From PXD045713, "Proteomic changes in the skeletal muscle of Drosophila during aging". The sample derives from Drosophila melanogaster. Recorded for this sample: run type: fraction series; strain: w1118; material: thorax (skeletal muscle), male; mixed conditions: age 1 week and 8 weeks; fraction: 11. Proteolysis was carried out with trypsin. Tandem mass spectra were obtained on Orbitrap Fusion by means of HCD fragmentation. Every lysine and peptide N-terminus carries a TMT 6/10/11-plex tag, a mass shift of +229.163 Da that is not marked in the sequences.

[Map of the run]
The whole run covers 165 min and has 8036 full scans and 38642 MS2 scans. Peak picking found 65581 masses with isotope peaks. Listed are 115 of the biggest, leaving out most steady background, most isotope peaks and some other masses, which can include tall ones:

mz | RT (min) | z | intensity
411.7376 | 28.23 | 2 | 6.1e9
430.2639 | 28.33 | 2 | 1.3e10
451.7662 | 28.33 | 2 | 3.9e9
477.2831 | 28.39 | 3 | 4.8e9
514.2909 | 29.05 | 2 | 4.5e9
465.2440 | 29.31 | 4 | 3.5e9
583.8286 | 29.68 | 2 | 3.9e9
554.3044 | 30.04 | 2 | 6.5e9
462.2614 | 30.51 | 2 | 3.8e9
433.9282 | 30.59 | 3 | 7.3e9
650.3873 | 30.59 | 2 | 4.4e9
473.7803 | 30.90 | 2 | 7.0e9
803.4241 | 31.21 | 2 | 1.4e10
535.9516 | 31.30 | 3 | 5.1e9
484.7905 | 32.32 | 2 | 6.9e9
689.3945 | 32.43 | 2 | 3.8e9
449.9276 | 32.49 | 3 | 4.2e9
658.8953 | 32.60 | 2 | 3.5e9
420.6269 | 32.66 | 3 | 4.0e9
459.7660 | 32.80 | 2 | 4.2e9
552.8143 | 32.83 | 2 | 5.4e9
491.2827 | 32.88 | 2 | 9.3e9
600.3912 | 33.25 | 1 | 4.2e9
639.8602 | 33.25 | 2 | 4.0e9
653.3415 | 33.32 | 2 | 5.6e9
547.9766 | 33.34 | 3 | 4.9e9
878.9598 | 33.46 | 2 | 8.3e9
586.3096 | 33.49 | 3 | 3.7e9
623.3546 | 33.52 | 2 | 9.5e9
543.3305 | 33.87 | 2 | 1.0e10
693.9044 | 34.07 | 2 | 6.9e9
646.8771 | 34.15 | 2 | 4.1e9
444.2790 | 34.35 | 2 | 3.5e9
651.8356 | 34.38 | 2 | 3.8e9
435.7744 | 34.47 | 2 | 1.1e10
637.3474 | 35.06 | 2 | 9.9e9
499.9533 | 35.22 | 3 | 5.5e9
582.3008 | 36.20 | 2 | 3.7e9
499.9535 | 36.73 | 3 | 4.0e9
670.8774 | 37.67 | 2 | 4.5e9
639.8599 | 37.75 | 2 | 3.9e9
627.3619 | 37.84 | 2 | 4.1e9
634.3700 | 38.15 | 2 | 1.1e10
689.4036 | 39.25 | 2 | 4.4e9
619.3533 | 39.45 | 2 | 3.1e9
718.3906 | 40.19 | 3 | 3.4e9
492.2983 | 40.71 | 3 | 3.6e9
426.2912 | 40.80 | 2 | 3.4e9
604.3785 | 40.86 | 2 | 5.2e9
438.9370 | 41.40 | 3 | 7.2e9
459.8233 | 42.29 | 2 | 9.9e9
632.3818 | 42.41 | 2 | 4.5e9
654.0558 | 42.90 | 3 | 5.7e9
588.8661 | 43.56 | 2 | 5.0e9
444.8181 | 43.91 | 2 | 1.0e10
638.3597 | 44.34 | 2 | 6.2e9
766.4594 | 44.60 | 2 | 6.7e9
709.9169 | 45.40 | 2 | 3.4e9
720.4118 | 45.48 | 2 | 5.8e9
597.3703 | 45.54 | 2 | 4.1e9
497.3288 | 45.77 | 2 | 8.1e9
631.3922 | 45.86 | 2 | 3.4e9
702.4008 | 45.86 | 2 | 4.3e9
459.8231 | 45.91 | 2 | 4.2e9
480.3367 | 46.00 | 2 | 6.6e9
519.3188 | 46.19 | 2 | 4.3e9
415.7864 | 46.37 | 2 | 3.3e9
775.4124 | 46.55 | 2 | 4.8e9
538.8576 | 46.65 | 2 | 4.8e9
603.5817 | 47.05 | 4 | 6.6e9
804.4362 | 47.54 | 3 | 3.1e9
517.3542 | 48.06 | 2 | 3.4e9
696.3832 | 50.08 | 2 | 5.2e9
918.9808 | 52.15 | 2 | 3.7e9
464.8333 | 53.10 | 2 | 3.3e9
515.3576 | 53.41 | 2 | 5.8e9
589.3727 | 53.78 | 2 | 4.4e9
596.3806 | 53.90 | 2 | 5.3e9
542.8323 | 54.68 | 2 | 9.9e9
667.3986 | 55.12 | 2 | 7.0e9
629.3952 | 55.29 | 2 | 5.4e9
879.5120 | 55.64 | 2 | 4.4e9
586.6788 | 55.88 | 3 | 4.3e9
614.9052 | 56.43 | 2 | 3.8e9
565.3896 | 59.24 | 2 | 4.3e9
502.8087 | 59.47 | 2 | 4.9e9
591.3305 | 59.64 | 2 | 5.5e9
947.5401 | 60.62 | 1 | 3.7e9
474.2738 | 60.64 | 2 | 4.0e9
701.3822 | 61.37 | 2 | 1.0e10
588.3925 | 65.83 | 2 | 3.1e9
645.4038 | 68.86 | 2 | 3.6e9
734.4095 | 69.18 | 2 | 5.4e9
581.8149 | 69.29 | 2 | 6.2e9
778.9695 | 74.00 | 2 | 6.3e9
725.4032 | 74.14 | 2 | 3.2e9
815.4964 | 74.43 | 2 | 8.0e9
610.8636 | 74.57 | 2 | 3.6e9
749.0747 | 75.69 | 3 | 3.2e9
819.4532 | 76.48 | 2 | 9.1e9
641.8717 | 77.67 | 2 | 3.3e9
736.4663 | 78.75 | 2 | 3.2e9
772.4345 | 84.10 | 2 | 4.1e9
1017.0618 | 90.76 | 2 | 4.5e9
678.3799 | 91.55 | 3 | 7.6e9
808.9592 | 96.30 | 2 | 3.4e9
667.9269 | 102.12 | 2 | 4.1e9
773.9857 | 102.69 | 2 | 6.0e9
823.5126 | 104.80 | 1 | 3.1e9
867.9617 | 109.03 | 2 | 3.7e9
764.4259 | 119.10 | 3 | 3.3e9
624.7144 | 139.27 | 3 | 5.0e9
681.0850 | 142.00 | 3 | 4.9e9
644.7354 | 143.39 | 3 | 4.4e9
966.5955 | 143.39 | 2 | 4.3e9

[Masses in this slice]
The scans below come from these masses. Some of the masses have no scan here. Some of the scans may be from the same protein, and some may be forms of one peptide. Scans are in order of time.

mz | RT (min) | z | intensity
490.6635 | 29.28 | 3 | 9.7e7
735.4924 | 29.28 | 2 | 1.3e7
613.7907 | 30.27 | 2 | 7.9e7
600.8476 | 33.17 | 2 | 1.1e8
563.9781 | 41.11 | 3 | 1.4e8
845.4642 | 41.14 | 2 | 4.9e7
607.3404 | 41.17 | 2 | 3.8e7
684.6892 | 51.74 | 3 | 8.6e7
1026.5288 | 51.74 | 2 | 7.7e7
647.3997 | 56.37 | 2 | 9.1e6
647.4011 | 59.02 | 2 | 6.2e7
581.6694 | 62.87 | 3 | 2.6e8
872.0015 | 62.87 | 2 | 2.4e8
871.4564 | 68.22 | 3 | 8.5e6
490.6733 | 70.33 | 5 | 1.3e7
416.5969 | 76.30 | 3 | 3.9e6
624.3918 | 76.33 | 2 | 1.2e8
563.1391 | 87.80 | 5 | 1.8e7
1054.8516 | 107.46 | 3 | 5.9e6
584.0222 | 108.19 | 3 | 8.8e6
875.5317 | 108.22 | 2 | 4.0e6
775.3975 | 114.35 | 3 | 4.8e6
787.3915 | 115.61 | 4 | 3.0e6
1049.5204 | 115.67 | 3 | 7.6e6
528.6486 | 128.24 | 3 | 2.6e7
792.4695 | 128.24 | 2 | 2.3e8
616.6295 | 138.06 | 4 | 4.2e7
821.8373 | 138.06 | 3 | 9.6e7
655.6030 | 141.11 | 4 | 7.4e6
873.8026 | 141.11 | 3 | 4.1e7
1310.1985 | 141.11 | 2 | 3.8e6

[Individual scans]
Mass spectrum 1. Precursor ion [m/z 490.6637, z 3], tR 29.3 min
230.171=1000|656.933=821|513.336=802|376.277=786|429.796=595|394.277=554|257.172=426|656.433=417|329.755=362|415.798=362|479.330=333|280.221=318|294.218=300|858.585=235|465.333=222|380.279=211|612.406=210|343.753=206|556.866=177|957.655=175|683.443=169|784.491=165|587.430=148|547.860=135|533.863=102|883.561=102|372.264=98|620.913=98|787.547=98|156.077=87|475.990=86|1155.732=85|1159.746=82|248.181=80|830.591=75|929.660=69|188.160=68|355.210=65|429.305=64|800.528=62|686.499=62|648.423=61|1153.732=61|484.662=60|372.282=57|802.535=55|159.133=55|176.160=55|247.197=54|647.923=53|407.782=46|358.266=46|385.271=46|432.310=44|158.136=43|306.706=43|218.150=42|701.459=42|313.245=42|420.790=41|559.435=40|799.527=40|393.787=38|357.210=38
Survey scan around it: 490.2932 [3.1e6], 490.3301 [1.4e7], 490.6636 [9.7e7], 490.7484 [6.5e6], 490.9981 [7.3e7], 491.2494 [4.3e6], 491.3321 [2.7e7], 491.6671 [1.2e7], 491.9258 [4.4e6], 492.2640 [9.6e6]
Labelled peaks:
376.277: y1
513.336: y2
257.172: y2²⁺
612.406: y3
306.706: y3²⁺
683.443: y4
784.491: y5
883.561: y6
587.430: b1
294.218: b1²⁺
686.499: b2
343.753: b2²⁺
787.547: b3
394.277: b3²⁺
858.585: b4
429.796: b4²⁺
957.655: b5
479.330: b5²⁺
547.860: b6²⁺
358.266: y1-H2O
385.271: b3-H2O²⁺
420.790: b4-H2O²⁺
559.435: a1
830.591: a4
929.660: a5
484.662: precursor-H2O³⁺
230.171: whole tag
Rank 1: KVTAVHK 99%
Source protein: Isocitric dehydrogenase subunit beta (Idh3b, Q9VD58)

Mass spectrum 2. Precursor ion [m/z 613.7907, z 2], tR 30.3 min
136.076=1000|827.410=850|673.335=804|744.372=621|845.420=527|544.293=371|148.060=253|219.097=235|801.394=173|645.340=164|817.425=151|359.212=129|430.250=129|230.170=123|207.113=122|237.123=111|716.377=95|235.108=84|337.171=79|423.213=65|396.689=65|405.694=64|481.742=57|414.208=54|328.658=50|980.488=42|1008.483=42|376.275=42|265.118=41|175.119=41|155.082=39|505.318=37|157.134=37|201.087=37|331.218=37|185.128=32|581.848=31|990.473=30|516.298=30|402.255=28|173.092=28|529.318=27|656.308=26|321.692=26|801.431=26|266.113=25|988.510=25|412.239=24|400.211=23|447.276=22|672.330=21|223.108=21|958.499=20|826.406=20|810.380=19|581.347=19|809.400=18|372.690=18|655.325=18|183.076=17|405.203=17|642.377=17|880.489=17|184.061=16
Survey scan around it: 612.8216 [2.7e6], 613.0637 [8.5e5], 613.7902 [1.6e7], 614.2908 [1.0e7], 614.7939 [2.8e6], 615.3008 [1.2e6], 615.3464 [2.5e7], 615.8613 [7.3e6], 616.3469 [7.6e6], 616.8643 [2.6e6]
Labelled peaks:
148.060: y1
219.097: y2
359.212: b1
430.250: b2
544.293: b3
673.335: b4
744.372: b5
845.420: b6
1008.483: b7
201.087: y2-H2O
412.239: b2-H2O
655.325: b4-H2O
656.308: b4-NH3
827.410: b6-H2O
990.473: b7-H2O
331.218: a1
402.255: a2
516.298: a3
645.340: a4
716.377: a5
817.425: a6
980.488: a7
155.082: internal AT-H2O
173.092: internal AT
207.113: internal YA-CO
235.108: internal YA
237.123: internal TY-CO
265.118: internal TY
136.076: Y immonium
230.170: whole tag
Rank 1: EANEATYAE 99%
Source protein: GH06388p (gh18008, Q7JRN6)

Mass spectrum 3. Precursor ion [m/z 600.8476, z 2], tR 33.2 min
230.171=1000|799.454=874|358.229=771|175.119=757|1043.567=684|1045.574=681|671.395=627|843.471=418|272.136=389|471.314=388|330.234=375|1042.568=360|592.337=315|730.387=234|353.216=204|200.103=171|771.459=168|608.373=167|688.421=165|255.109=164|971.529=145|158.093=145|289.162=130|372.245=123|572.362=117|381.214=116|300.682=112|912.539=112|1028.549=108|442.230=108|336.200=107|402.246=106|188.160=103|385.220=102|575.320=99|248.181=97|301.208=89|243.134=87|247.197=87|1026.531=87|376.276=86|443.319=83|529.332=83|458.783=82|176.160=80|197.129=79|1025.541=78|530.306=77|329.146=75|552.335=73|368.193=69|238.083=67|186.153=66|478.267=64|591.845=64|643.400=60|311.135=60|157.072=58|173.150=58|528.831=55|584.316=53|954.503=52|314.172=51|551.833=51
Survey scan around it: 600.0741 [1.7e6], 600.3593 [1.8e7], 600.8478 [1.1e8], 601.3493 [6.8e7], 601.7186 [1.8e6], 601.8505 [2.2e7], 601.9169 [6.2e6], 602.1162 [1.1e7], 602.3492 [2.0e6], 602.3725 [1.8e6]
Labelled peaks:
175.119: y1
289.162: y2
402.246: y3
530.306: y4
730.387: y6
843.471: y7
358.229: b1
471.314: b2
671.395: b4
799.454: b5
912.539: b6
158.093: y1-NH3
272.136: y2-NH3
385.220: y3-NH3
584.316: y5-NH3
330.234: a1
443.319: a2
572.362: a3
643.400: a4
771.459: a5
591.845: precursor-H2O²⁺
592.337: precursor-NH3²⁺
200.103: internal AQ
243.134: internal LE
311.135: internal EAQ-H2O
314.172: internal LEA
329.146: internal EAQ
442.230: internal LEAQ
230.171: whole tag
Rank 1: QLEAQINR 99%
Source protein: 26S proteasome non-ATPase regulatory subunit 9 (CG9588, Q9VFS8)

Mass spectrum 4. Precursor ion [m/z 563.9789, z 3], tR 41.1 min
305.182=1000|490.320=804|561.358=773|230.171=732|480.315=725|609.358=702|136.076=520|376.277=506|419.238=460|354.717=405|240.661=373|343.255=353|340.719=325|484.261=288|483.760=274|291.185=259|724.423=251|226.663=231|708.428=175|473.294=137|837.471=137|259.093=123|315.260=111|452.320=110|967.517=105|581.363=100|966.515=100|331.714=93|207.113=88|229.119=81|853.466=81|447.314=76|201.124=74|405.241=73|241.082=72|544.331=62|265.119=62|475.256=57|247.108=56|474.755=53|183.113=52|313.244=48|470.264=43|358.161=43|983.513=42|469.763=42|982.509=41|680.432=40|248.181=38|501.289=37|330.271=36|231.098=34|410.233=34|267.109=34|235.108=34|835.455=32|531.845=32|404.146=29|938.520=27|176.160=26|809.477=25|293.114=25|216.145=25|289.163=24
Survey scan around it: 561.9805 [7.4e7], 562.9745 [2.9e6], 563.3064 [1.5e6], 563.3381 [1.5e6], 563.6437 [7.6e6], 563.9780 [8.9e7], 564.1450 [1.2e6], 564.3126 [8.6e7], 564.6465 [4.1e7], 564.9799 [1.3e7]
Labelled peaks:
376.277: y1
490.320: y2
561.358: y3
724.423: y4
853.466: y5
982.509: y6
343.255: b1
480.315: b2
240.661: b2²⁺
609.358: b3
305.182: b3²⁺
708.428: b4
354.717: b4²⁺
837.471: b5
419.238: b5²⁺
966.515: b6
483.760: b6²⁺
473.294: y2-NH3
544.331: y3-NH3
835.455: y5-H2O
410.233: b5-H2O²⁺
474.755: b6-H2O²⁺
315.260: a1
452.320: a2
581.363: a3
680.432: a4
809.477: a5
938.520: a6
201.124: internal EV-CO
207.113: internal YA-CO
229.119: internal EV
231.098: internal EE-CO
235.108: internal YA
241.082: internal EE-H2O
259.093: internal EE
265.119: internal EY-CO
267.109: internal HE
293.114: internal EY
358.161: internal EVE
136.076: Y immonium
230.171: whole tag
475.256: b6-H2O²⁺ iso1
484.261: b6²⁺ iso1
967.517: b6 iso1
983.513: y6 iso1
Rank 1: LHEVEEYANK 99%
Source protein: Gamma-soluble NSF attachment protein (gammaSnap1, Q9U6R9)

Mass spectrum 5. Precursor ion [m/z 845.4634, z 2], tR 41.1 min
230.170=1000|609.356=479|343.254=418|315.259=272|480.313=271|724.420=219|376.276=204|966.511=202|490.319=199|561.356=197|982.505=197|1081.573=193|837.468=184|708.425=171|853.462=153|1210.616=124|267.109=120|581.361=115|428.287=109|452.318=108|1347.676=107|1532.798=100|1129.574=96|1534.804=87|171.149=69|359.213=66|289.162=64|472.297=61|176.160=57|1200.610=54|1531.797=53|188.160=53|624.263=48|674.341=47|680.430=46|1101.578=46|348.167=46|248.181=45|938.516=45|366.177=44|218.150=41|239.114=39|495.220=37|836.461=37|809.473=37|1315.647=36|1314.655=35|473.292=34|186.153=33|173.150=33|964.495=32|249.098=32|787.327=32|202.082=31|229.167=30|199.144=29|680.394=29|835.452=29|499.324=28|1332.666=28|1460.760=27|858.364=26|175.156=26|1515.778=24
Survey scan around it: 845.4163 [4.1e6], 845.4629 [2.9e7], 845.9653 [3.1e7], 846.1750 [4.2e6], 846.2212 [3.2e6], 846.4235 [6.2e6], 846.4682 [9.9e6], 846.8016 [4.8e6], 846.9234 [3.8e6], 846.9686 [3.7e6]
Same neutral mass as scan 4, at another charge and at about the same time. Recurring here: scan 4's b5, b6, y1, y2, y3, y4, y5 and y6.
Labelled peaks:
376.276: y1
490.319: y2
561.356: y3
724.420: y4
853.462: y5
982.505: y6
1081.573: y7
1210.616: y8
1347.676: y9
674.341: y9²⁺
343.254: b1
480.313: b2
609.356: b3
708.425: b4
837.468: b5
966.511: b6
1129.574: b7
1200.610: b8
1314.655: b9
473.292: y2-NH3
835.452: y5-H2O
964.495: y6-H2O
315.259: a1
452.318: a2
581.361: a3
680.430: a4
809.473: a5
938.516: a6
1101.578: a7
836.461: precursor-H2O²⁺
239.114: internal HE-CO
249.098: internal HE-H2O
267.109: internal HE
348.167: internal HEV-H2O
366.177: internal HEV
495.220: internal HEVE
230.170: whole tag
1315.647: b9 iso1
Rank 1: LHEVEEYANK 99%
Source protein: Gamma-soluble NSF attachment protein (gammaSnap1, Q9U6R9)

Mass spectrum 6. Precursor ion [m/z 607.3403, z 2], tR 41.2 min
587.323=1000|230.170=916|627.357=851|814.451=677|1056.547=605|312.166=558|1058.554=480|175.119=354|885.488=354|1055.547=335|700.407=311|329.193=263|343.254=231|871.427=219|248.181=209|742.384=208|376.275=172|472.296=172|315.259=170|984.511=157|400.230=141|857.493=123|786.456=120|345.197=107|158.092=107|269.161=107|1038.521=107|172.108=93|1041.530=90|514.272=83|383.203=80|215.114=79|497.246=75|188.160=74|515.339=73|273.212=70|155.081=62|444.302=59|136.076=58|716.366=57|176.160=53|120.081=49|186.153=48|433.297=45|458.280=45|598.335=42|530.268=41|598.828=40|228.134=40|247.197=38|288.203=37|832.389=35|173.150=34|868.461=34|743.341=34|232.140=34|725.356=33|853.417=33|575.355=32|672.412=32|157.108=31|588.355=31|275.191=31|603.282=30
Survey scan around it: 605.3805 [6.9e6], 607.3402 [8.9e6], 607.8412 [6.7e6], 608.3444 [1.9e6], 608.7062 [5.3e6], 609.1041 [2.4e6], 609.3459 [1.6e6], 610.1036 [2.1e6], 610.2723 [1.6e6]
Labelled peaks:
175.119: y1
232.140: y2
329.193: y3
400.230: y4
514.272: y5
627.357: y6
742.384: y7
871.427: y8
343.254: b1
472.296: b2
587.323: b3
700.407: b4
814.451: b5
885.488: b6
157.108: y1-H2O
158.092: y1-NH3
215.114: y2-NH3
312.166: y3-NH3
383.203: y4-NH3
497.246: y5-NH3
725.356: y7-NH3
853.417: y8-H2O
868.461: b6-NH3
315.259: a1
444.302: a2
672.412: a4
786.456: a5
857.493: a6
598.335: precursor-H2O²⁺
598.828: precursor-NH3²⁺
155.081: internal PG
228.134: internal LN
230.170: whole tag
Rank 1: LEDLNAPGR 99%
Source protein: UDP-N-acetylglucosamine--dolichyl-phosphate N-acetylglucosaminephosphotransferase (Alg7, Q9VK30)

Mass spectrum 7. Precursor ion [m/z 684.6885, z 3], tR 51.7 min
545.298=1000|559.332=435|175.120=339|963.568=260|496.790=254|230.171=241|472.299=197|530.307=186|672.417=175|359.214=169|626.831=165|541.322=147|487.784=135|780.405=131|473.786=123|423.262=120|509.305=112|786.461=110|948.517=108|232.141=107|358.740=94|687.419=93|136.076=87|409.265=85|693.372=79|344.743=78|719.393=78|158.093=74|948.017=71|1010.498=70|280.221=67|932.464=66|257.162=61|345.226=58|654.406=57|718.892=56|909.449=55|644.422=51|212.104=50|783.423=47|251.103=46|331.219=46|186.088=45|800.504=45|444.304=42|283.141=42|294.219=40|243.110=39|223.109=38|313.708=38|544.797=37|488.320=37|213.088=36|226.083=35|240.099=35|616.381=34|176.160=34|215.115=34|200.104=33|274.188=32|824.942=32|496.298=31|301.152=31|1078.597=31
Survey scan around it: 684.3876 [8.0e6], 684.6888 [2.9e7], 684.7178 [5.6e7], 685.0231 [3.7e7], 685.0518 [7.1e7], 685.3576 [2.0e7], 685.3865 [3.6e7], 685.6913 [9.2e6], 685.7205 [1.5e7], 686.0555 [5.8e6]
Labelled peaks:
175.120: y1
232.141: y2
345.226: y3
530.307: y5
693.372: y6
780.405: y7
909.449: y8
1010.498: y9
359.214: b1
472.299: b2
559.332: b3
672.417: b4
786.461: b5
158.093: y1-NH3
215.115: y2-NH3
541.322: b3-H2O
654.406: b4-H2O
331.219: a1
444.304: a2
644.422: a4
136.076: Y immonium
230.171: whole tag
Rank 1: EISLNQQTESYGQIGR 99%
Source protein: Gamma-soluble NSF attachment protein (gammaSnap1, Q9U6R9)
Apparently also in the isolation window: KEEEDYIAQTLVR [z=3] - y2 274.188, y4 488.320, y5 616.381, y6 687.419, y7 800.504, y8 963.568, y9 1078.597

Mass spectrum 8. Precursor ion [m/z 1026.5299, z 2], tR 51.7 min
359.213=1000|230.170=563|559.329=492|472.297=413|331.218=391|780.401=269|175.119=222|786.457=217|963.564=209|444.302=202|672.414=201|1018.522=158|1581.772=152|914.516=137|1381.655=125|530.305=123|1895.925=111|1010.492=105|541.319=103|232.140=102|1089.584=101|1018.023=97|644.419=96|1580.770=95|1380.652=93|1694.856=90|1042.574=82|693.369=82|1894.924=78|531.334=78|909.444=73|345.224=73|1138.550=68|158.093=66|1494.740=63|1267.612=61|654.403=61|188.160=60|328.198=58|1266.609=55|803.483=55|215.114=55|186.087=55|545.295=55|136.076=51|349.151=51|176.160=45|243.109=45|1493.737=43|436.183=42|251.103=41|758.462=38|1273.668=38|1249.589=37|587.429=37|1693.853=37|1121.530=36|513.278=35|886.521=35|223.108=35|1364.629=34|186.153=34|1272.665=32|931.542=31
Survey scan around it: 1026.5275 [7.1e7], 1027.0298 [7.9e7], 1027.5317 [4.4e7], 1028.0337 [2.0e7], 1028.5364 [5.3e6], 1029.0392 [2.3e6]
Same neutral mass as scan 7, at another charge and at about the same time. Shared peaks include scan 7's y1, y2, y3, y5, y6, y7, y8 and y9.
Labelled peaks:
175.119: y1
232.140: y2
345.224: y3
530.305: y5
693.369: y6
780.401: y7
909.444: y8
1010.492: y9
1138.550: y10
1266.609: y11
1380.652: y12
1493.737: y13
1580.770: y14
1693.853: y15
359.213: b1
472.297: b2
559.329: b3
672.414: b4
786.457: b5
914.516: b6
1042.574: b7
1272.665: b9
158.093: y1-NH3
215.114: y2-NH3
328.198: y3-NH3
513.278: y5-NH3
1121.530: y10-NH3
1249.589: y11-NH3
541.319: b3-H2O
654.403: b4-H2O
331.218: a1
444.302: a2
531.334: a3
644.419: a4
758.462: a5
886.521: a6
1018.023: precursor-NH3²⁺
186.087: internal GQ
223.108: internal SY-CO
243.109: internal NQ
251.103: internal SY
349.151: internal YGQ
436.183: internal SYGQ
136.076: Y immonium
230.170: whole tag
1018.522: precursor-NH3²⁺ iso1
1267.612: y11 iso1
1273.668: b9 iso1
1381.655: y12 iso1
1494.740: y13 iso1
1581.772: y14 iso1
Rank 1: EISLNQQTESYGQIGR 99%
Source protein: Gamma-soluble NSF attachment protein (gammaSnap1, Q9U6R9)

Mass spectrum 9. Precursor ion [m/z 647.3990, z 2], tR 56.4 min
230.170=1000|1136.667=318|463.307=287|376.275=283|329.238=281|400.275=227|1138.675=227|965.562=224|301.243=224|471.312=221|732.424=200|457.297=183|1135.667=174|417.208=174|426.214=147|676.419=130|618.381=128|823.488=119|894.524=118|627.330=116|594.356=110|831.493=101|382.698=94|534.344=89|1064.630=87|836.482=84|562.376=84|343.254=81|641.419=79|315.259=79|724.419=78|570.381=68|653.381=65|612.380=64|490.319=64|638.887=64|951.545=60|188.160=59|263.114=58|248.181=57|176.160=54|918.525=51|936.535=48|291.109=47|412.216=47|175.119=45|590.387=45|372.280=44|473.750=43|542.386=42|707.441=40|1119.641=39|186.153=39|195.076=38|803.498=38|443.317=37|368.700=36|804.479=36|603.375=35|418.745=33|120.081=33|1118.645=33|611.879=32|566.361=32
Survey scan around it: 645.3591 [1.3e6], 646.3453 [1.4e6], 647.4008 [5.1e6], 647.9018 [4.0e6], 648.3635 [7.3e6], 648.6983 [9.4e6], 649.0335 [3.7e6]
Labelled peaks:
376.275: y1
463.307: y2
562.376: y3
676.419: y4
823.488: y5
894.524: y6
965.562: y7
329.238: b1
400.275: b2
471.312: b3
618.381: b4
732.424: b5
831.493: b6
918.525: b7
301.243: a1
372.280: a2
443.317: a3
590.387: a4
803.498: a6
638.887: precursor-NH3²⁺
120.081: F immonium
230.170: whole tag
Rank 1: VAAFNVSK 99%
Source protein: Rab3 GTPase-activating protein non-catalytic subunit (Rab3-GAP, Q9VKB9)

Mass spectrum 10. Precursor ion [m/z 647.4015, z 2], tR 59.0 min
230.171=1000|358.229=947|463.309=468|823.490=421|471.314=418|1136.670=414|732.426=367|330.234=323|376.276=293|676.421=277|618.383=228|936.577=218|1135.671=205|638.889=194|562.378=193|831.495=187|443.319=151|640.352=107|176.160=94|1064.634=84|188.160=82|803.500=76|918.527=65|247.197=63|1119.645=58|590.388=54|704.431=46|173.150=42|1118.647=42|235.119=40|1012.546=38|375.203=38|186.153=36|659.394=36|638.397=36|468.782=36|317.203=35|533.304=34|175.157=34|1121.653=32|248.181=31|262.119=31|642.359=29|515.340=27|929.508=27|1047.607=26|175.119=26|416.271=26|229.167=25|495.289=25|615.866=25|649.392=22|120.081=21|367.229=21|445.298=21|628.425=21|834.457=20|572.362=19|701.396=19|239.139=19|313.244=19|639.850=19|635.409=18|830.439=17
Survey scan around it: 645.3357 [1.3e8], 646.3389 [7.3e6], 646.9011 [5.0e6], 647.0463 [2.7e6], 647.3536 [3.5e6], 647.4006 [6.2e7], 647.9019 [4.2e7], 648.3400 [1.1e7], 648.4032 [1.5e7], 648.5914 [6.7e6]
Same precursor as scan 9, but 3 min later. Shared peaks include that scan's b5, b6, b7, y1, y2, y3, y4 and y5.
Labelled peaks:
376.276: y1
463.309: y2
562.378: y3
676.421: y4
823.490: y5
471.314: b3
618.383: b4
732.426: b5
831.495: b6
918.527: b7
445.298: y2-H2O
659.394: y4-NH3
443.319: a3
590.388: a4
704.431: a5
803.500: a6
638.397: precursor-H2O²⁺
638.889: precursor-NH3²⁺
262.119: internal FN
120.081: F immonium
230.171: whole tag
Rank 1: VAAFNVSK 95%
Source protein: Rab3 GTPase-activating protein non-catalytic subunit (Rab3-GAP, Q9VKB9)

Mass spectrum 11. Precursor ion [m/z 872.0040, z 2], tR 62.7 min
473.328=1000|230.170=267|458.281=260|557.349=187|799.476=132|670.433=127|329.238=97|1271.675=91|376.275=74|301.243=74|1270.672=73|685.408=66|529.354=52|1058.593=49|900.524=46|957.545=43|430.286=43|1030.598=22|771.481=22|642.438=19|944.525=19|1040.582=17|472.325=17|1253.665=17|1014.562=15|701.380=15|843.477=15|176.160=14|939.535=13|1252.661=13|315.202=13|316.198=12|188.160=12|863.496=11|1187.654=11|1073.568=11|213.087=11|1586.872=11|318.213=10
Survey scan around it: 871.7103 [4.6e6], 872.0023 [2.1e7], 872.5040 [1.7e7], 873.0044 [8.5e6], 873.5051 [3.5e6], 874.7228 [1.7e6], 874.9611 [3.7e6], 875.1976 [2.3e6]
Labelled peaks:
376.275: y1
473.328: y2
685.408: y4
843.477: y6
944.525: y7
1073.568: y8
329.238: b1
458.281: b2
557.349: b3
670.433: b4
799.476: b5
900.524: b6
957.545: b7
1058.593: b8
1270.672: b10
939.535: b7-H2O
1040.582: b8-H2O
1252.661: b10-H2O
301.243: a1
430.286: a2
529.354: a3
642.438: a4
771.481: a5
1030.598: a8
213.087: internal PD
230.170: whole tag
1253.665: b10-H2O iso1
1271.675: b10 iso1
Rank 1: VEVLETGTPDPK 99%
Source protein: Protein hu-li tai shao (hts, Q02645)

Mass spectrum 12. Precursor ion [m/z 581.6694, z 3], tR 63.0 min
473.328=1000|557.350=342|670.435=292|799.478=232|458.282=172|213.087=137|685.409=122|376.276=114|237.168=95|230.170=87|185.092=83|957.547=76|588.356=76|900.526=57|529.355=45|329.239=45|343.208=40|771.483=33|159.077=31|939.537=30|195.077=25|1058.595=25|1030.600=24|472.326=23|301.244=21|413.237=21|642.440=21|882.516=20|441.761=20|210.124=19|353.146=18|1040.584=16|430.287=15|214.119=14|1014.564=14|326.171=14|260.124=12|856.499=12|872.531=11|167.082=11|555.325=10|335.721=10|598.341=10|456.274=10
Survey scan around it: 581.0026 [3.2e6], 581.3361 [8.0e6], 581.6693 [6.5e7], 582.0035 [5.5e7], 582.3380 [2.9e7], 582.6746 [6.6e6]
Same neutral mass as scan 11, at another charge and at about the same time. Recurring here: that scan's b4, b5, b6, b7, b8, y1, y2 and y4.
Labelled peaks:
376.276: y1
473.328: y2
237.168: y2²⁺
588.356: y3
685.409: y4
343.208: y4²⁺
329.239: b1
458.282: b2
557.350: b3
670.435: b4
799.478: b5
900.526: b6
957.547: b7
1058.595: b8
413.237: y6-H2O²⁺
882.516: b6-H2O
939.537: b7-H2O
1040.584: b8-H2O
301.244: a1
430.287: a2
529.355: a3
642.440: a4
771.483: a5
872.531: a6
1030.600: a8
159.077: internal TG
185.092: internal PD-CO
213.087: internal PD
260.124: internal TGT
230.170: whole tag
Rank 1: VEVLETGTPDPK 99%
Source protein: Protein hu-li tai shao (hts, Q02645)

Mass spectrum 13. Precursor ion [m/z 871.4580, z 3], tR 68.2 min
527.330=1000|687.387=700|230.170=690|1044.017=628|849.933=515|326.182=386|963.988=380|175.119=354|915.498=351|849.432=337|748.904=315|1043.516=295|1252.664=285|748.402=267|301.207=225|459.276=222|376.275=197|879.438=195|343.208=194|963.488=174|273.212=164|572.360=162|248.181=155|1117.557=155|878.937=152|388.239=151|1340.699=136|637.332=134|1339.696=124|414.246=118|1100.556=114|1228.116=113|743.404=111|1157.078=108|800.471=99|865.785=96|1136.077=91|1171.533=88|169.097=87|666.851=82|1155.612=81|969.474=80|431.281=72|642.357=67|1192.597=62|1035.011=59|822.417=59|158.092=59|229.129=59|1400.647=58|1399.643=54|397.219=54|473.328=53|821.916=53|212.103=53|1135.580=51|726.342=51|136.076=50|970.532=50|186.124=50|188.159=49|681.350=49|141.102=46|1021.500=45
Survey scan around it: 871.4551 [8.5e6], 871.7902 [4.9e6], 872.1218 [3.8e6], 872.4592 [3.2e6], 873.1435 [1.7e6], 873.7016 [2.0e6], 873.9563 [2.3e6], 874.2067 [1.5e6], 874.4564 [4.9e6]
Labelled peaks:
175.119: y1
343.208: y3
414.246: y4
527.330: y5
642.357: y6
743.404: y7
970.532: y9
1155.612: y12
1252.664: y13
1339.696: y14
748.402: y15²⁺
849.432: y17²⁺
963.488: y19²⁺
301.207: b1
388.239: b2
459.276: b3
572.360: b4
687.387: b5
800.471: b6
915.498: b7
1117.557: b9
637.332: b10²⁺
821.916: b15²⁺
878.937: b16²⁺
1043.516: b19²⁺
1135.580: b21²⁺
158.092: y1-NH3
229.129: y2-NH3
326.182: y3-NH3
397.219: y4-NH3
1035.011: b19-NH3²⁺
273.212: a1
431.281: a3
865.785: precursor-NH3³⁺
141.102: internal AP-CO
169.097: internal AP
212.103: internal PGG
230.170: whole tag
748.904: y15²⁺ iso1
822.417: b15²⁺ iso1
849.933: y17²⁺ iso1
879.438: b16²⁺ iso1
963.988: y19²⁺ iso1
1044.017: b19²⁺ iso1
1136.077: b21²⁺ iso1
1340.699: y14 iso1
Rank 1: ASALDLDSDRSPGGANITDLAPAR 99%
Source protein: 26S proteasome non-ATPase regulatory subunit 9 (CG9588, Q9VFS8)

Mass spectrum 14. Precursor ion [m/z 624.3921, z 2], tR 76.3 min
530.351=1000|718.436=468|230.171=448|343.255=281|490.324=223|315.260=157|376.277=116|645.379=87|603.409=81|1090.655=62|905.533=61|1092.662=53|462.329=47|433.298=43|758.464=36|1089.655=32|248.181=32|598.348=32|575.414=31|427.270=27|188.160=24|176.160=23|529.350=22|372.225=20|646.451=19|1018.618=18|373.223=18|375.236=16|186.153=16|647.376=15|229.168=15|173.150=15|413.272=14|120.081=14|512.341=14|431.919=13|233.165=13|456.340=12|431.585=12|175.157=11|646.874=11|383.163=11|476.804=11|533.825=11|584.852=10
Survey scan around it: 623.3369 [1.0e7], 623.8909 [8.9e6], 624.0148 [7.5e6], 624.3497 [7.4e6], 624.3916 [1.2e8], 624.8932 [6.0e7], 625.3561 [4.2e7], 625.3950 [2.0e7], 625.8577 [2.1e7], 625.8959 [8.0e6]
Labelled peaks:
376.277: y1
433.298: y2
530.351: y3
645.379: y4
758.464: y5
905.533: y6
343.255: b1
490.324: b2
603.409: b3
718.436: b4
512.341: y3-H2O
315.260: a1
462.329: a2
575.414: a3
120.081: F immonium
230.171: whole tag
Rank 1: LFIDPGK 99%
Source protein: H/ACA ribonucleoprotein complex subunit 1 (Gar1, Q7KVQ0)

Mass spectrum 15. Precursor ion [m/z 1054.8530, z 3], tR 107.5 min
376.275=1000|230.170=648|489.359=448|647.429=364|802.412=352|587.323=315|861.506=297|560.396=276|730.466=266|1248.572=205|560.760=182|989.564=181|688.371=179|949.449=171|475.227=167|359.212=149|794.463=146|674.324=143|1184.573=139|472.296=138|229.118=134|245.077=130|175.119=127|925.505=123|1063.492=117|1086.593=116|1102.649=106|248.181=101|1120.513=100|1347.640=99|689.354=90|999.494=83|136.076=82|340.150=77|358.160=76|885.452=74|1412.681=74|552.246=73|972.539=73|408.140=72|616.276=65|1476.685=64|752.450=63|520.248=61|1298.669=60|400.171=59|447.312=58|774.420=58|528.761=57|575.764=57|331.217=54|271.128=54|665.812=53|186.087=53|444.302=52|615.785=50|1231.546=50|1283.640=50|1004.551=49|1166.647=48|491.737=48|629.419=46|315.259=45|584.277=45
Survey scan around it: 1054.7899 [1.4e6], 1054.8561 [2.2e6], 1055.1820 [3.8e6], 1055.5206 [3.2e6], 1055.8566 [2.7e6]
Labelled peaks:
376.275: y1
489.359: y2
560.396: y3
647.429: y4
794.463: y5
925.505: y6
1166.647: y8
359.212: b1
472.296: b2
587.323: b3
688.371: b4
802.412: b5
949.449: b6
1063.492: b7
1120.513: b8
1248.572: b9
1347.640: b10
1476.685: b11
629.419: y4-H2O
730.466: y5-CH4SO
861.506: y6-CH4SO
989.564: y7-CH4SO
1102.649: y8-CH4SO
885.452: b6-CH4SO
999.494: b7-CH4SO
1184.573: b9-CH4SO
1231.546: b9-NH3
1283.640: b10-CH4SO
1412.681: b11-CH4SO
331.217: a1
444.302: a2
774.420: a5
186.087: internal GQ
229.118: internal ID
245.077: internal DE
340.150: internal ELD-H2O
358.160: internal ELD
408.140: internal DEY
136.076: Y immonium
230.170: whole tag
Rank 1: EIDTNM(+15.99)NGQVELDEYLQMM(+15.99)SAIK 95%
Source protein: Glycerol-3-phosphate dehydrogenase (Gpo1, Q7K569)

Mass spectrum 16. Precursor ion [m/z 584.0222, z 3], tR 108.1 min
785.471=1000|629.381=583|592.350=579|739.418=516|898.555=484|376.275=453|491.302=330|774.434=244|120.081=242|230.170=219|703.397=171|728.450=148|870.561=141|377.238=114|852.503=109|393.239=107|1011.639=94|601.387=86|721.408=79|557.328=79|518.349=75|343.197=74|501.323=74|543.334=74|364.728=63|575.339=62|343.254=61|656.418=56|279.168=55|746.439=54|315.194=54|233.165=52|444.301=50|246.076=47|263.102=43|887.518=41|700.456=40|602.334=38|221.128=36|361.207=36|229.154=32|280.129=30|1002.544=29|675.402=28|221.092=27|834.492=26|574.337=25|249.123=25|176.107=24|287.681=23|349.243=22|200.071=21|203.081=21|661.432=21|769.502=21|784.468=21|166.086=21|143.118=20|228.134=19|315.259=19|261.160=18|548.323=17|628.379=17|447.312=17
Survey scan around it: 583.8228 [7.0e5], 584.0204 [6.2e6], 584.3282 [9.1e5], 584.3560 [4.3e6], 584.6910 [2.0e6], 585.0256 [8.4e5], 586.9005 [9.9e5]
Labelled peaks:
376.275: y1
491.302: y2
592.350: y3
739.418: y4
852.503: y5
343.254: b1
444.301: b2
501.323: b3
629.381: b4
728.450: b5
785.471: b6
898.555: b7
1011.639: b8
574.337: y3-H2O
721.408: y4-H2O
361.207: y4-H2O²⁺
834.492: y5-H2O
315.259: a1
601.387: a4
700.456: a5
870.561: a7
221.128: internal FT-CO
228.134: internal QV
233.165: internal LF-CO
249.123: internal FT
261.160: internal LF
120.081: F immonium
230.170: whole tag
Rank 1: LTGQVGLLFTDK 99%
Source protein: Ribosome assembly factor mrt4 (RpLP0-like, Q7K1Q7)

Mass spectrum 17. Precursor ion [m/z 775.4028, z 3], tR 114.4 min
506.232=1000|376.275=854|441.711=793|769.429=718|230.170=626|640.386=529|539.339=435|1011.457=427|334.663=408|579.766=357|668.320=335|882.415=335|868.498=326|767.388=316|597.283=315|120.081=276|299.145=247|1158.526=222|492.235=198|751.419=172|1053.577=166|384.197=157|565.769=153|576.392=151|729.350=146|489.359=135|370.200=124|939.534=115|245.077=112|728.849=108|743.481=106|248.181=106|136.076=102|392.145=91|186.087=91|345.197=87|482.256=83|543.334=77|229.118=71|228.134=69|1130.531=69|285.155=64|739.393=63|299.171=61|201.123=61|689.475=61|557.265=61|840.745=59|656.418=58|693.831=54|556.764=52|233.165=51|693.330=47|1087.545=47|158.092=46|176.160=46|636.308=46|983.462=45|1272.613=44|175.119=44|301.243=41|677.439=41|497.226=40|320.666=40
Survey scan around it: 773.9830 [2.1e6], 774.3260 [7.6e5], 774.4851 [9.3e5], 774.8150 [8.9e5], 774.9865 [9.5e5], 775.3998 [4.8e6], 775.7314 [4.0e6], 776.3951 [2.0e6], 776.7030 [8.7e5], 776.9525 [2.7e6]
Labelled peaks:
376.275: y1
539.339: y2
640.386: y3
769.429: y4
868.498: y5
939.534: y6
1053.577: y7
345.197: b1
482.256: b2
597.283: b3
299.145: b3²⁺
668.320: b4
334.663: b4²⁺
767.388: b5
384.197: b5²⁺
882.415: b6
441.711: b6²⁺
1011.457: b7
506.232: b7²⁺
1158.526: b8
579.766: b8²⁺
636.308: b9²⁺
693.330: b10²⁺
728.849: b11²⁺
751.419: y4-H2O
497.226: b7-H2O²⁺
739.393: a5
983.462: a7
1130.531: a8
158.092: internal NA-CO
186.087: internal NA
201.123: internal VE-CO
228.134: internal IN
229.118: internal VE
245.077: internal DE
285.155: internal NAV
299.171: internal INA
392.145: internal DEF
120.081: F immonium
136.076: Y immonium
230.170: whole tag
693.831: b10²⁺ iso1
729.350: b11²⁺ iso1
Rank 1: DHDAVDEFINAVETYK 90%
Source protein: Activity-regulated cytoskeleton associated protein 2 (Arc2, Q7JV70)

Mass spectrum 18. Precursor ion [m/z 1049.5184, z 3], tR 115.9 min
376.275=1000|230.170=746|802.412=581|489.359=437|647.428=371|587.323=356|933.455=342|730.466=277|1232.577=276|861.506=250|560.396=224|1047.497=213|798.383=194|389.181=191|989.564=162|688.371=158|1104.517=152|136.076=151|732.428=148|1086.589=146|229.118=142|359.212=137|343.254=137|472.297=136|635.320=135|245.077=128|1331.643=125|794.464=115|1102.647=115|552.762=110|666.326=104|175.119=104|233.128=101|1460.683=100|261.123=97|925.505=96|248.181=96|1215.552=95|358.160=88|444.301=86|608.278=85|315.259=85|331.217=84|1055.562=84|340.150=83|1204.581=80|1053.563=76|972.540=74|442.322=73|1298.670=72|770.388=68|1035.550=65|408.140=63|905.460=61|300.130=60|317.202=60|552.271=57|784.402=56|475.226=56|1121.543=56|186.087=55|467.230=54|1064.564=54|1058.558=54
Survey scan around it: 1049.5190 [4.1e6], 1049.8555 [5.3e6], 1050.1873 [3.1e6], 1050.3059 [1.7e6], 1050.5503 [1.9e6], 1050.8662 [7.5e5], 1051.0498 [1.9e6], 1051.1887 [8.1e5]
Against scan 15, this peptide measures about 16.00 Da lighter. The peaks in common include that scan's b4, b5, y1, y2, y3, y4, y5 and y6. Shifted by that mass: scan 15's b6 to 933.455, b7 to 1047.497, b8 to 1104.517, b9 to 1232.577, b10 to 1331.643.
Labelled peaks:
376.275: y1
489.359: y2
560.396: y3
647.428: y4
794.464: y5
925.505: y6
1053.563: y7
359.212: b1
472.297: b2
587.323: b3
688.371: b4
802.412: b5
933.455: b6
1047.497: b7
1104.517: b8
1232.577: b9
1331.643: b10
1460.683: b11
730.466: y5-CH4SO
861.506: y6-CH4SO
989.564: y7-CH4SO
1035.550: y7-H2O
1102.647: y8-CH4SO
784.402: b5-H2O
1215.552: b9-NH3
331.217: a1
444.301: a2
905.460: a6
1204.581: a9
186.087: internal GQ
229.118: internal ID
245.077: internal DE
300.130: internal NGQ
340.150: internal ELD-H2O
358.160: internal ELD
408.140: internal DEY
136.076: Y immonium
230.170: whole tag
Rank 1: EIDTNMNGQVELDEYLQMM(+15.99)SAIK 95%
Source protein: Glycerol-3-phosphate dehydrogenase (Gpo1, Q7K569)

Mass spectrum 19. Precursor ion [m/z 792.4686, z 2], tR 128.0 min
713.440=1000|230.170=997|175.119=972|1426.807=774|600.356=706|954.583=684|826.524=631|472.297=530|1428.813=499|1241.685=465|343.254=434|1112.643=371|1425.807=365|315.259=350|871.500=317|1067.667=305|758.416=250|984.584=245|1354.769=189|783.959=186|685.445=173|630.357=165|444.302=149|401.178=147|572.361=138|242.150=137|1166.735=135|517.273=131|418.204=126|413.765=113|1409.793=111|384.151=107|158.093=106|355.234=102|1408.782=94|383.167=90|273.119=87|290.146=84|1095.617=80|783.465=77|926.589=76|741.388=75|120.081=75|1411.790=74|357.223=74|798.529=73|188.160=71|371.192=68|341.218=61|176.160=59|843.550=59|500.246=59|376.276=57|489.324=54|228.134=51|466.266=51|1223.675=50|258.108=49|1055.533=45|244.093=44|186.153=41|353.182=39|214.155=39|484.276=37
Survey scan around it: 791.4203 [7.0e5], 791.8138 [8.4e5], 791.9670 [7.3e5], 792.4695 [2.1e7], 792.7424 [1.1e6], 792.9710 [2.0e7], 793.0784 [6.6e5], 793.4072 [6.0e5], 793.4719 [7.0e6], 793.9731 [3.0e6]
Labelled peaks:
175.119: y1
290.146: y2
418.204: y3
517.273: y4
630.357: y5
758.416: y6
871.500: y7
984.584: y8
1112.643: y9
1241.685: y10
343.254: b1
472.297: b2
600.356: b3
713.440: b4
826.524: b5
954.583: b6
1067.667: b7
1166.735: b8
158.093: y1-NH3
273.119: y2-NH3
401.178: y3-NH3
500.246: y4-NH3
741.388: y6-NH3
1095.617: y9-NH3
1223.675: y10-H2O
315.259: a1
444.302: a2
572.361: a3
685.445: a4
798.529: a5
926.589: a6
783.465: precursor-H2O²⁺
783.959: precursor-NH3²⁺
214.155: internal QL-CO
228.134: internal VQ
242.150: internal QL
244.093: internal QD
258.108: internal EQ
341.218: internal QLV
353.182: internal EQL-H2O
355.234: internal QLI
371.192: internal EQL
484.276: internal EQLI
230.170: whole tag
Rank 1: LEQLIQLVQDR 99%
Source protein: Transient receptor potential cation channel protein painless (pain, Q9W0Y6)

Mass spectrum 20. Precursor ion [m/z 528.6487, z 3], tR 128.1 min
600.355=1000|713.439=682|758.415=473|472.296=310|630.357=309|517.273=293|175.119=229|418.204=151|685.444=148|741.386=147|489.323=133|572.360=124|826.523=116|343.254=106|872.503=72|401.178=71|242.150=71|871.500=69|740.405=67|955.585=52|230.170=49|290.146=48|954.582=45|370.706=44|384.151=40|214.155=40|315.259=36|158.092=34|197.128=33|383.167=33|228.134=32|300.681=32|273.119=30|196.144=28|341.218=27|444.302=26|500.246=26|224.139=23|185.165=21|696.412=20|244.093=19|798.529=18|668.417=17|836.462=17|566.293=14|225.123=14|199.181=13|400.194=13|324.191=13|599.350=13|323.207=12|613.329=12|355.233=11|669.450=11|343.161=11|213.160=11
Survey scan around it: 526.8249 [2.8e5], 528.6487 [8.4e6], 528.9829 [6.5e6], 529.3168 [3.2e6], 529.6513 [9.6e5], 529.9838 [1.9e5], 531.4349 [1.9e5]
Same neutral mass as scan 19, at another charge and at about the same time. Shared peaks include that scan's b6, y1, y2, y3, y4, y5, y6 and y7.
Labelled peaks:
175.119: y1
290.146: y2
418.204: y3
517.273: y4
630.357: y5
758.415: y6
871.500: y7
343.254: b1
472.296: b2
600.355: b3
713.439: b4
826.523: b5
954.582: b6
158.092: y1-NH3
273.119: y2-NH3
400.194: y3-H2O
401.178: y3-NH3
500.246: y4-NH3
613.329: y5-NH3
740.405: y6-H2O
741.386: y6-NH3
370.706: y6-H2O²⁺
696.412: b4-NH3
315.259: a1
444.302: a2
572.360: a3
685.444: a4
798.529: a5
185.165: internal LV-CO
213.160: internal LV
214.155: internal QL-CO
228.134: internal VQ
242.150: internal QL
244.093: internal QD
341.218: internal QLV
343.161: internal VQD
355.233: internal QLI
230.170: whole tag
872.503: y7 iso1
955.585: b6 iso1
Rank 1: LEQLIQLVQDR 99%
Source protein: Transient receptor potential cation channel protein painless (pain, Q9W0Y6)

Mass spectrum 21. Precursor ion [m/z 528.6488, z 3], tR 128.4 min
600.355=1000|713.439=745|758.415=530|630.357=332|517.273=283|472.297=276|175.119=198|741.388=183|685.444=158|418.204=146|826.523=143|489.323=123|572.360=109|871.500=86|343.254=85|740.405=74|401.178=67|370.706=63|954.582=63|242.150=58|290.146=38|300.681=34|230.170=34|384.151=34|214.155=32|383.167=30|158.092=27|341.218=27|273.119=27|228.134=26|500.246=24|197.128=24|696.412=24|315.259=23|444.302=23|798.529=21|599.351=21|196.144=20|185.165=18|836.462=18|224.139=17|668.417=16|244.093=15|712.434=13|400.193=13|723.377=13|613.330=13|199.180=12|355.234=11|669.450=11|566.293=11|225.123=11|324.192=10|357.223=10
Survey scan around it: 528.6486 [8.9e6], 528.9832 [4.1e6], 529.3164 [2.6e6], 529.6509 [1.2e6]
Same precursor as scan 20 and at about the same time. Shared peaks include that scan's b6, y1, y2, y3, y4, y5, y6 and y7.
Labelled peaks:
175.119: y1
290.146: y2
418.204: y3
517.273: y4
630.357: y5
758.415: y6
871.500: y7
343.254: b1
472.297: b2
600.355: b3
713.439: b4
826.523: b5
954.582: b6
158.092: y1-NH3
273.119: y2-NH3
400.193: y3-H2O
401.178: y3-NH3
500.246: y4-NH3
613.330: y5-NH3
740.405: y6-H2O
741.388: y6-NH3
370.706: y6-H2O²⁺
696.412: b4-NH3
315.259: a1
444.302: a2
572.360: a3
685.444: a4
798.529: a5
214.155: internal QL-CO
228.134: internal VQ
242.150: internal QL
244.093: internal QD
341.218: internal QLV
355.234: internal QLI
230.170: whole tag
Rank 1: LEQLIQLVQDR 99%
Source protein: Transient receptor potential cation channel protein painless (pain, Q9W0Y6)

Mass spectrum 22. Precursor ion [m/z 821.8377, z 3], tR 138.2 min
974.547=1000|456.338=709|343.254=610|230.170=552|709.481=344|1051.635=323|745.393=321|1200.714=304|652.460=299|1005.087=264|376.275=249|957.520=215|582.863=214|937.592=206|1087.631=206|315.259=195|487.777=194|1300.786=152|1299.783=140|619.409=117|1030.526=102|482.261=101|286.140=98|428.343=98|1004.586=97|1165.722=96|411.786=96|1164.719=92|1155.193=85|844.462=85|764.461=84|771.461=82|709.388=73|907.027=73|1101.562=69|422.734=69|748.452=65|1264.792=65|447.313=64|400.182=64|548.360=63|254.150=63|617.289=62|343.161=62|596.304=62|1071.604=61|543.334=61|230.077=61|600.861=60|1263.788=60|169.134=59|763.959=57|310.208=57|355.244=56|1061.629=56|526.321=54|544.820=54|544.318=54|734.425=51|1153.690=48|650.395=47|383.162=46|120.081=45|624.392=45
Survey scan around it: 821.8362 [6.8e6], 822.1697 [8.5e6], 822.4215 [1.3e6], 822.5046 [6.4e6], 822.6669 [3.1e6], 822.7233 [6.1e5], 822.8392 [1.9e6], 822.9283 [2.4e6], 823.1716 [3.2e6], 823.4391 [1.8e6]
Labelled peaks:
376.275: y1
619.409: y3
310.208: y3²⁺
748.452: y4
974.547: y6
487.777: y6²⁺
1087.631: y7
544.318: y7²⁺
1200.714: y8
600.861: y8²⁺
1299.783: y9
650.395: y9²⁺
763.959: y11²⁺
1004.586: y16²⁺
343.254: b1
456.338: b2
652.460: b4
709.481: b5
937.592: b7
1051.635: b8
1164.719: b9
1263.788: b10
957.520: y6-NH3
315.259: a1
428.343: a2
230.077: internal DN
254.150: internal PVG
286.140: internal GLD
343.161: internal LDN
400.182: internal GLDN
482.261: internal PVGLD
596.304: internal PVGLDN
230.170: whole tag
544.820: y7²⁺ iso1
764.461: y11²⁺ iso1
1165.722: b9 iso1
1264.792: b10 iso1
1300.786: y9 iso1
Rank 1: LLPVGLDNLVLIPEESRK 99%
Source protein: Protein hu-li tai shao (hts, Q02645)

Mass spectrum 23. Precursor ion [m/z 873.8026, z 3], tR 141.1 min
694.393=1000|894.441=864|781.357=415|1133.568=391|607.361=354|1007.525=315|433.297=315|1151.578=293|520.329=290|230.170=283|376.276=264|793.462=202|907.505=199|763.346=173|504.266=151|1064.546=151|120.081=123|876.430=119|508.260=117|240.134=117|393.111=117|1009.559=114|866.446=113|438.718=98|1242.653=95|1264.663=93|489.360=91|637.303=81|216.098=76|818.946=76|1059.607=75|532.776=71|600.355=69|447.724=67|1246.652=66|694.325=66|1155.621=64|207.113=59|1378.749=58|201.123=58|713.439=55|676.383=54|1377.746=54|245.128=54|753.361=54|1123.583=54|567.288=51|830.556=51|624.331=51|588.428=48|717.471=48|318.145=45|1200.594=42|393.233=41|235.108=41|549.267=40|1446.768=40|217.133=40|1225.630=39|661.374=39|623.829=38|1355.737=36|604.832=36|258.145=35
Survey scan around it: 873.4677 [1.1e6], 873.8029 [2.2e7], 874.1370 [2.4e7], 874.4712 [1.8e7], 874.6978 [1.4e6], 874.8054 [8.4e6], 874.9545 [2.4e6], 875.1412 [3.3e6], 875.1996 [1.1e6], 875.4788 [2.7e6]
Labelled peaks:
376.276: y1
433.297: y2
520.329: y3
607.361: y4
694.393: y5
793.462: y6
907.505: y7
1155.621: y9
1242.653: y10
1355.737: y11
393.233: b1
508.260: b2
637.303: b3
694.325: b4
781.357: b5
894.441: b6
1007.525: b7
1064.546: b8
1151.578: b9
1264.663: b10
1377.746: b11
676.383: y5-H2O
1225.630: y10-NH3
763.346: b5-H2O
876.430: b6-H2O
1133.568: b9-H2O
1246.652: b10-H2O
1446.768: b12-H2O
753.361: a5
866.446: a6
1123.583: a9
201.123: internal SL
207.113: internal SF-CO
216.098: internal TN
235.108: internal SF
240.134: internal GSL-H2O
258.145: internal GSL
120.081: F immonium
230.170: whole tag
1378.749: b11 iso1
Rank 1: YDEGSLIGSILSFTNVSSSGK 99%
Source protein: Calcium-dependent secretion activator (Cadps, Q9NHE5)

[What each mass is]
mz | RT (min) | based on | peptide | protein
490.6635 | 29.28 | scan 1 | KVTAVHK | Idh3b
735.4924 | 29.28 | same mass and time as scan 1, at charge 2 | KVTAVHK | Idh3b
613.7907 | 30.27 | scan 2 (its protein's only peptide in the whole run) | EANEATYAE | GH06388p (Q7JRN6) (rests on one peptide)
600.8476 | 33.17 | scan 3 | QLEAQINR | CG9588
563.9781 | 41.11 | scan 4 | LHEVEEYANK | gammaSnap1
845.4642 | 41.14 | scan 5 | LHEVEEYANK | gammaSnap1
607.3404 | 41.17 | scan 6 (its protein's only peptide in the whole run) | LEDLNAPGR | Alg7 (rests on one peptide)
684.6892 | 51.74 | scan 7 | EISLNQQTESYGQIGR | gammaSnap1
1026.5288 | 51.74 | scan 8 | EISLNQQTESYGQIGR | gammaSnap1
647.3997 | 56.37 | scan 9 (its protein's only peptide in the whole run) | VAAFNVSK | Rab3-GAP (rests on one peptide)
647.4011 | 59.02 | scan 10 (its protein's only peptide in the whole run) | VAAFNVSK | Rab3-GAP (rests on one peptide)
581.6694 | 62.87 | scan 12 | VEVLETGTPDPK | hts
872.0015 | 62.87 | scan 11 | VEVLETGTPDPK | hts
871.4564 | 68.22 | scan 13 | ASALDLDSDRSPGGANITDLAPAR | CG9588
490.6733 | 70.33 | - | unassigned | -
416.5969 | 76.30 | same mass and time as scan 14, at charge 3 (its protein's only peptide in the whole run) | LFIDPGK | Gar1 (rests on one peptide)
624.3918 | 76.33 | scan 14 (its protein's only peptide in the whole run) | LFIDPGK | Gar1 (rests on one peptide)
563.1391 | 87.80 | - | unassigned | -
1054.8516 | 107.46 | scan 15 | EIDTNM(+15.99)NGQVELDEYLQMM(+15.99)SAIK | Gpo1
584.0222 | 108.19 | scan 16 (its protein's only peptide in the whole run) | LTGQVGLLFTDK | RpLP0-like (rests on one peptide)
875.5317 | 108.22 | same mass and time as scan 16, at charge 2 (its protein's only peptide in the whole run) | LTGQVGLLFTDK | RpLP0-like (rests on one peptide)
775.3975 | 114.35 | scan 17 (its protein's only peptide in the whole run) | DHDAVDEFINAVETYK | Arc2 (rests on one peptide)
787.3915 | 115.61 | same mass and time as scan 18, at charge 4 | EIDTNMNGQVELDEYLQMM(+15.99)SAIK | Gpo1
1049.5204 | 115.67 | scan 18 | EIDTNMNGQVELDEYLQMM(+15.99)SAIK | Gpo1
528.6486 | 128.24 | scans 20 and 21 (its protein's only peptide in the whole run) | LEQLIQLVQDR | pain (rests on one peptide)
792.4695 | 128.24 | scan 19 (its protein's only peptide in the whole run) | LEQLIQLVQDR | pain (rests on one peptide)
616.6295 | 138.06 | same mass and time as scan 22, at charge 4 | LLPVGLDNLVLIPEESRK | hts
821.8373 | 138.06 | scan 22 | LLPVGLDNLVLIPEESRK | hts
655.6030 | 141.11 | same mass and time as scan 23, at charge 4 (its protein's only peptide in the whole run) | YDEGSLIGSILSFTNVSSSGK | Cadps (rests on one peptide)
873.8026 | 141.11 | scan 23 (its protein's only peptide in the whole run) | YDEGSLIGSILSFTNVSSSGK | Cadps (rests on one peptide)
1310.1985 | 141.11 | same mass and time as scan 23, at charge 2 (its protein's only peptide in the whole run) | YDEGSLIGSILSFTNVSSSGK | Cadps (rests on one peptide)

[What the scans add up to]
- Scans 3 and 13: 2 peptides of 26S proteasome non-ATPase regulatory subunit 9 (CG9588, Q9VFS8). These scans cover residues 20-27 and 103-126 of its 220 residues.
- Scans 4, 5, 7 and 8: 2 peptides of Gamma-soluble NSF attachment protein (gammaSnap1, Q9U6R9). These scans cover residues 94-103 and 183-198 of its 302 residues.
- Scans 11, 12 and 22: 2 peptides of Protein hu-li tai shao (hts, Q02645). These scans cover residues 304-321 and 457-468 of its 1156 residues.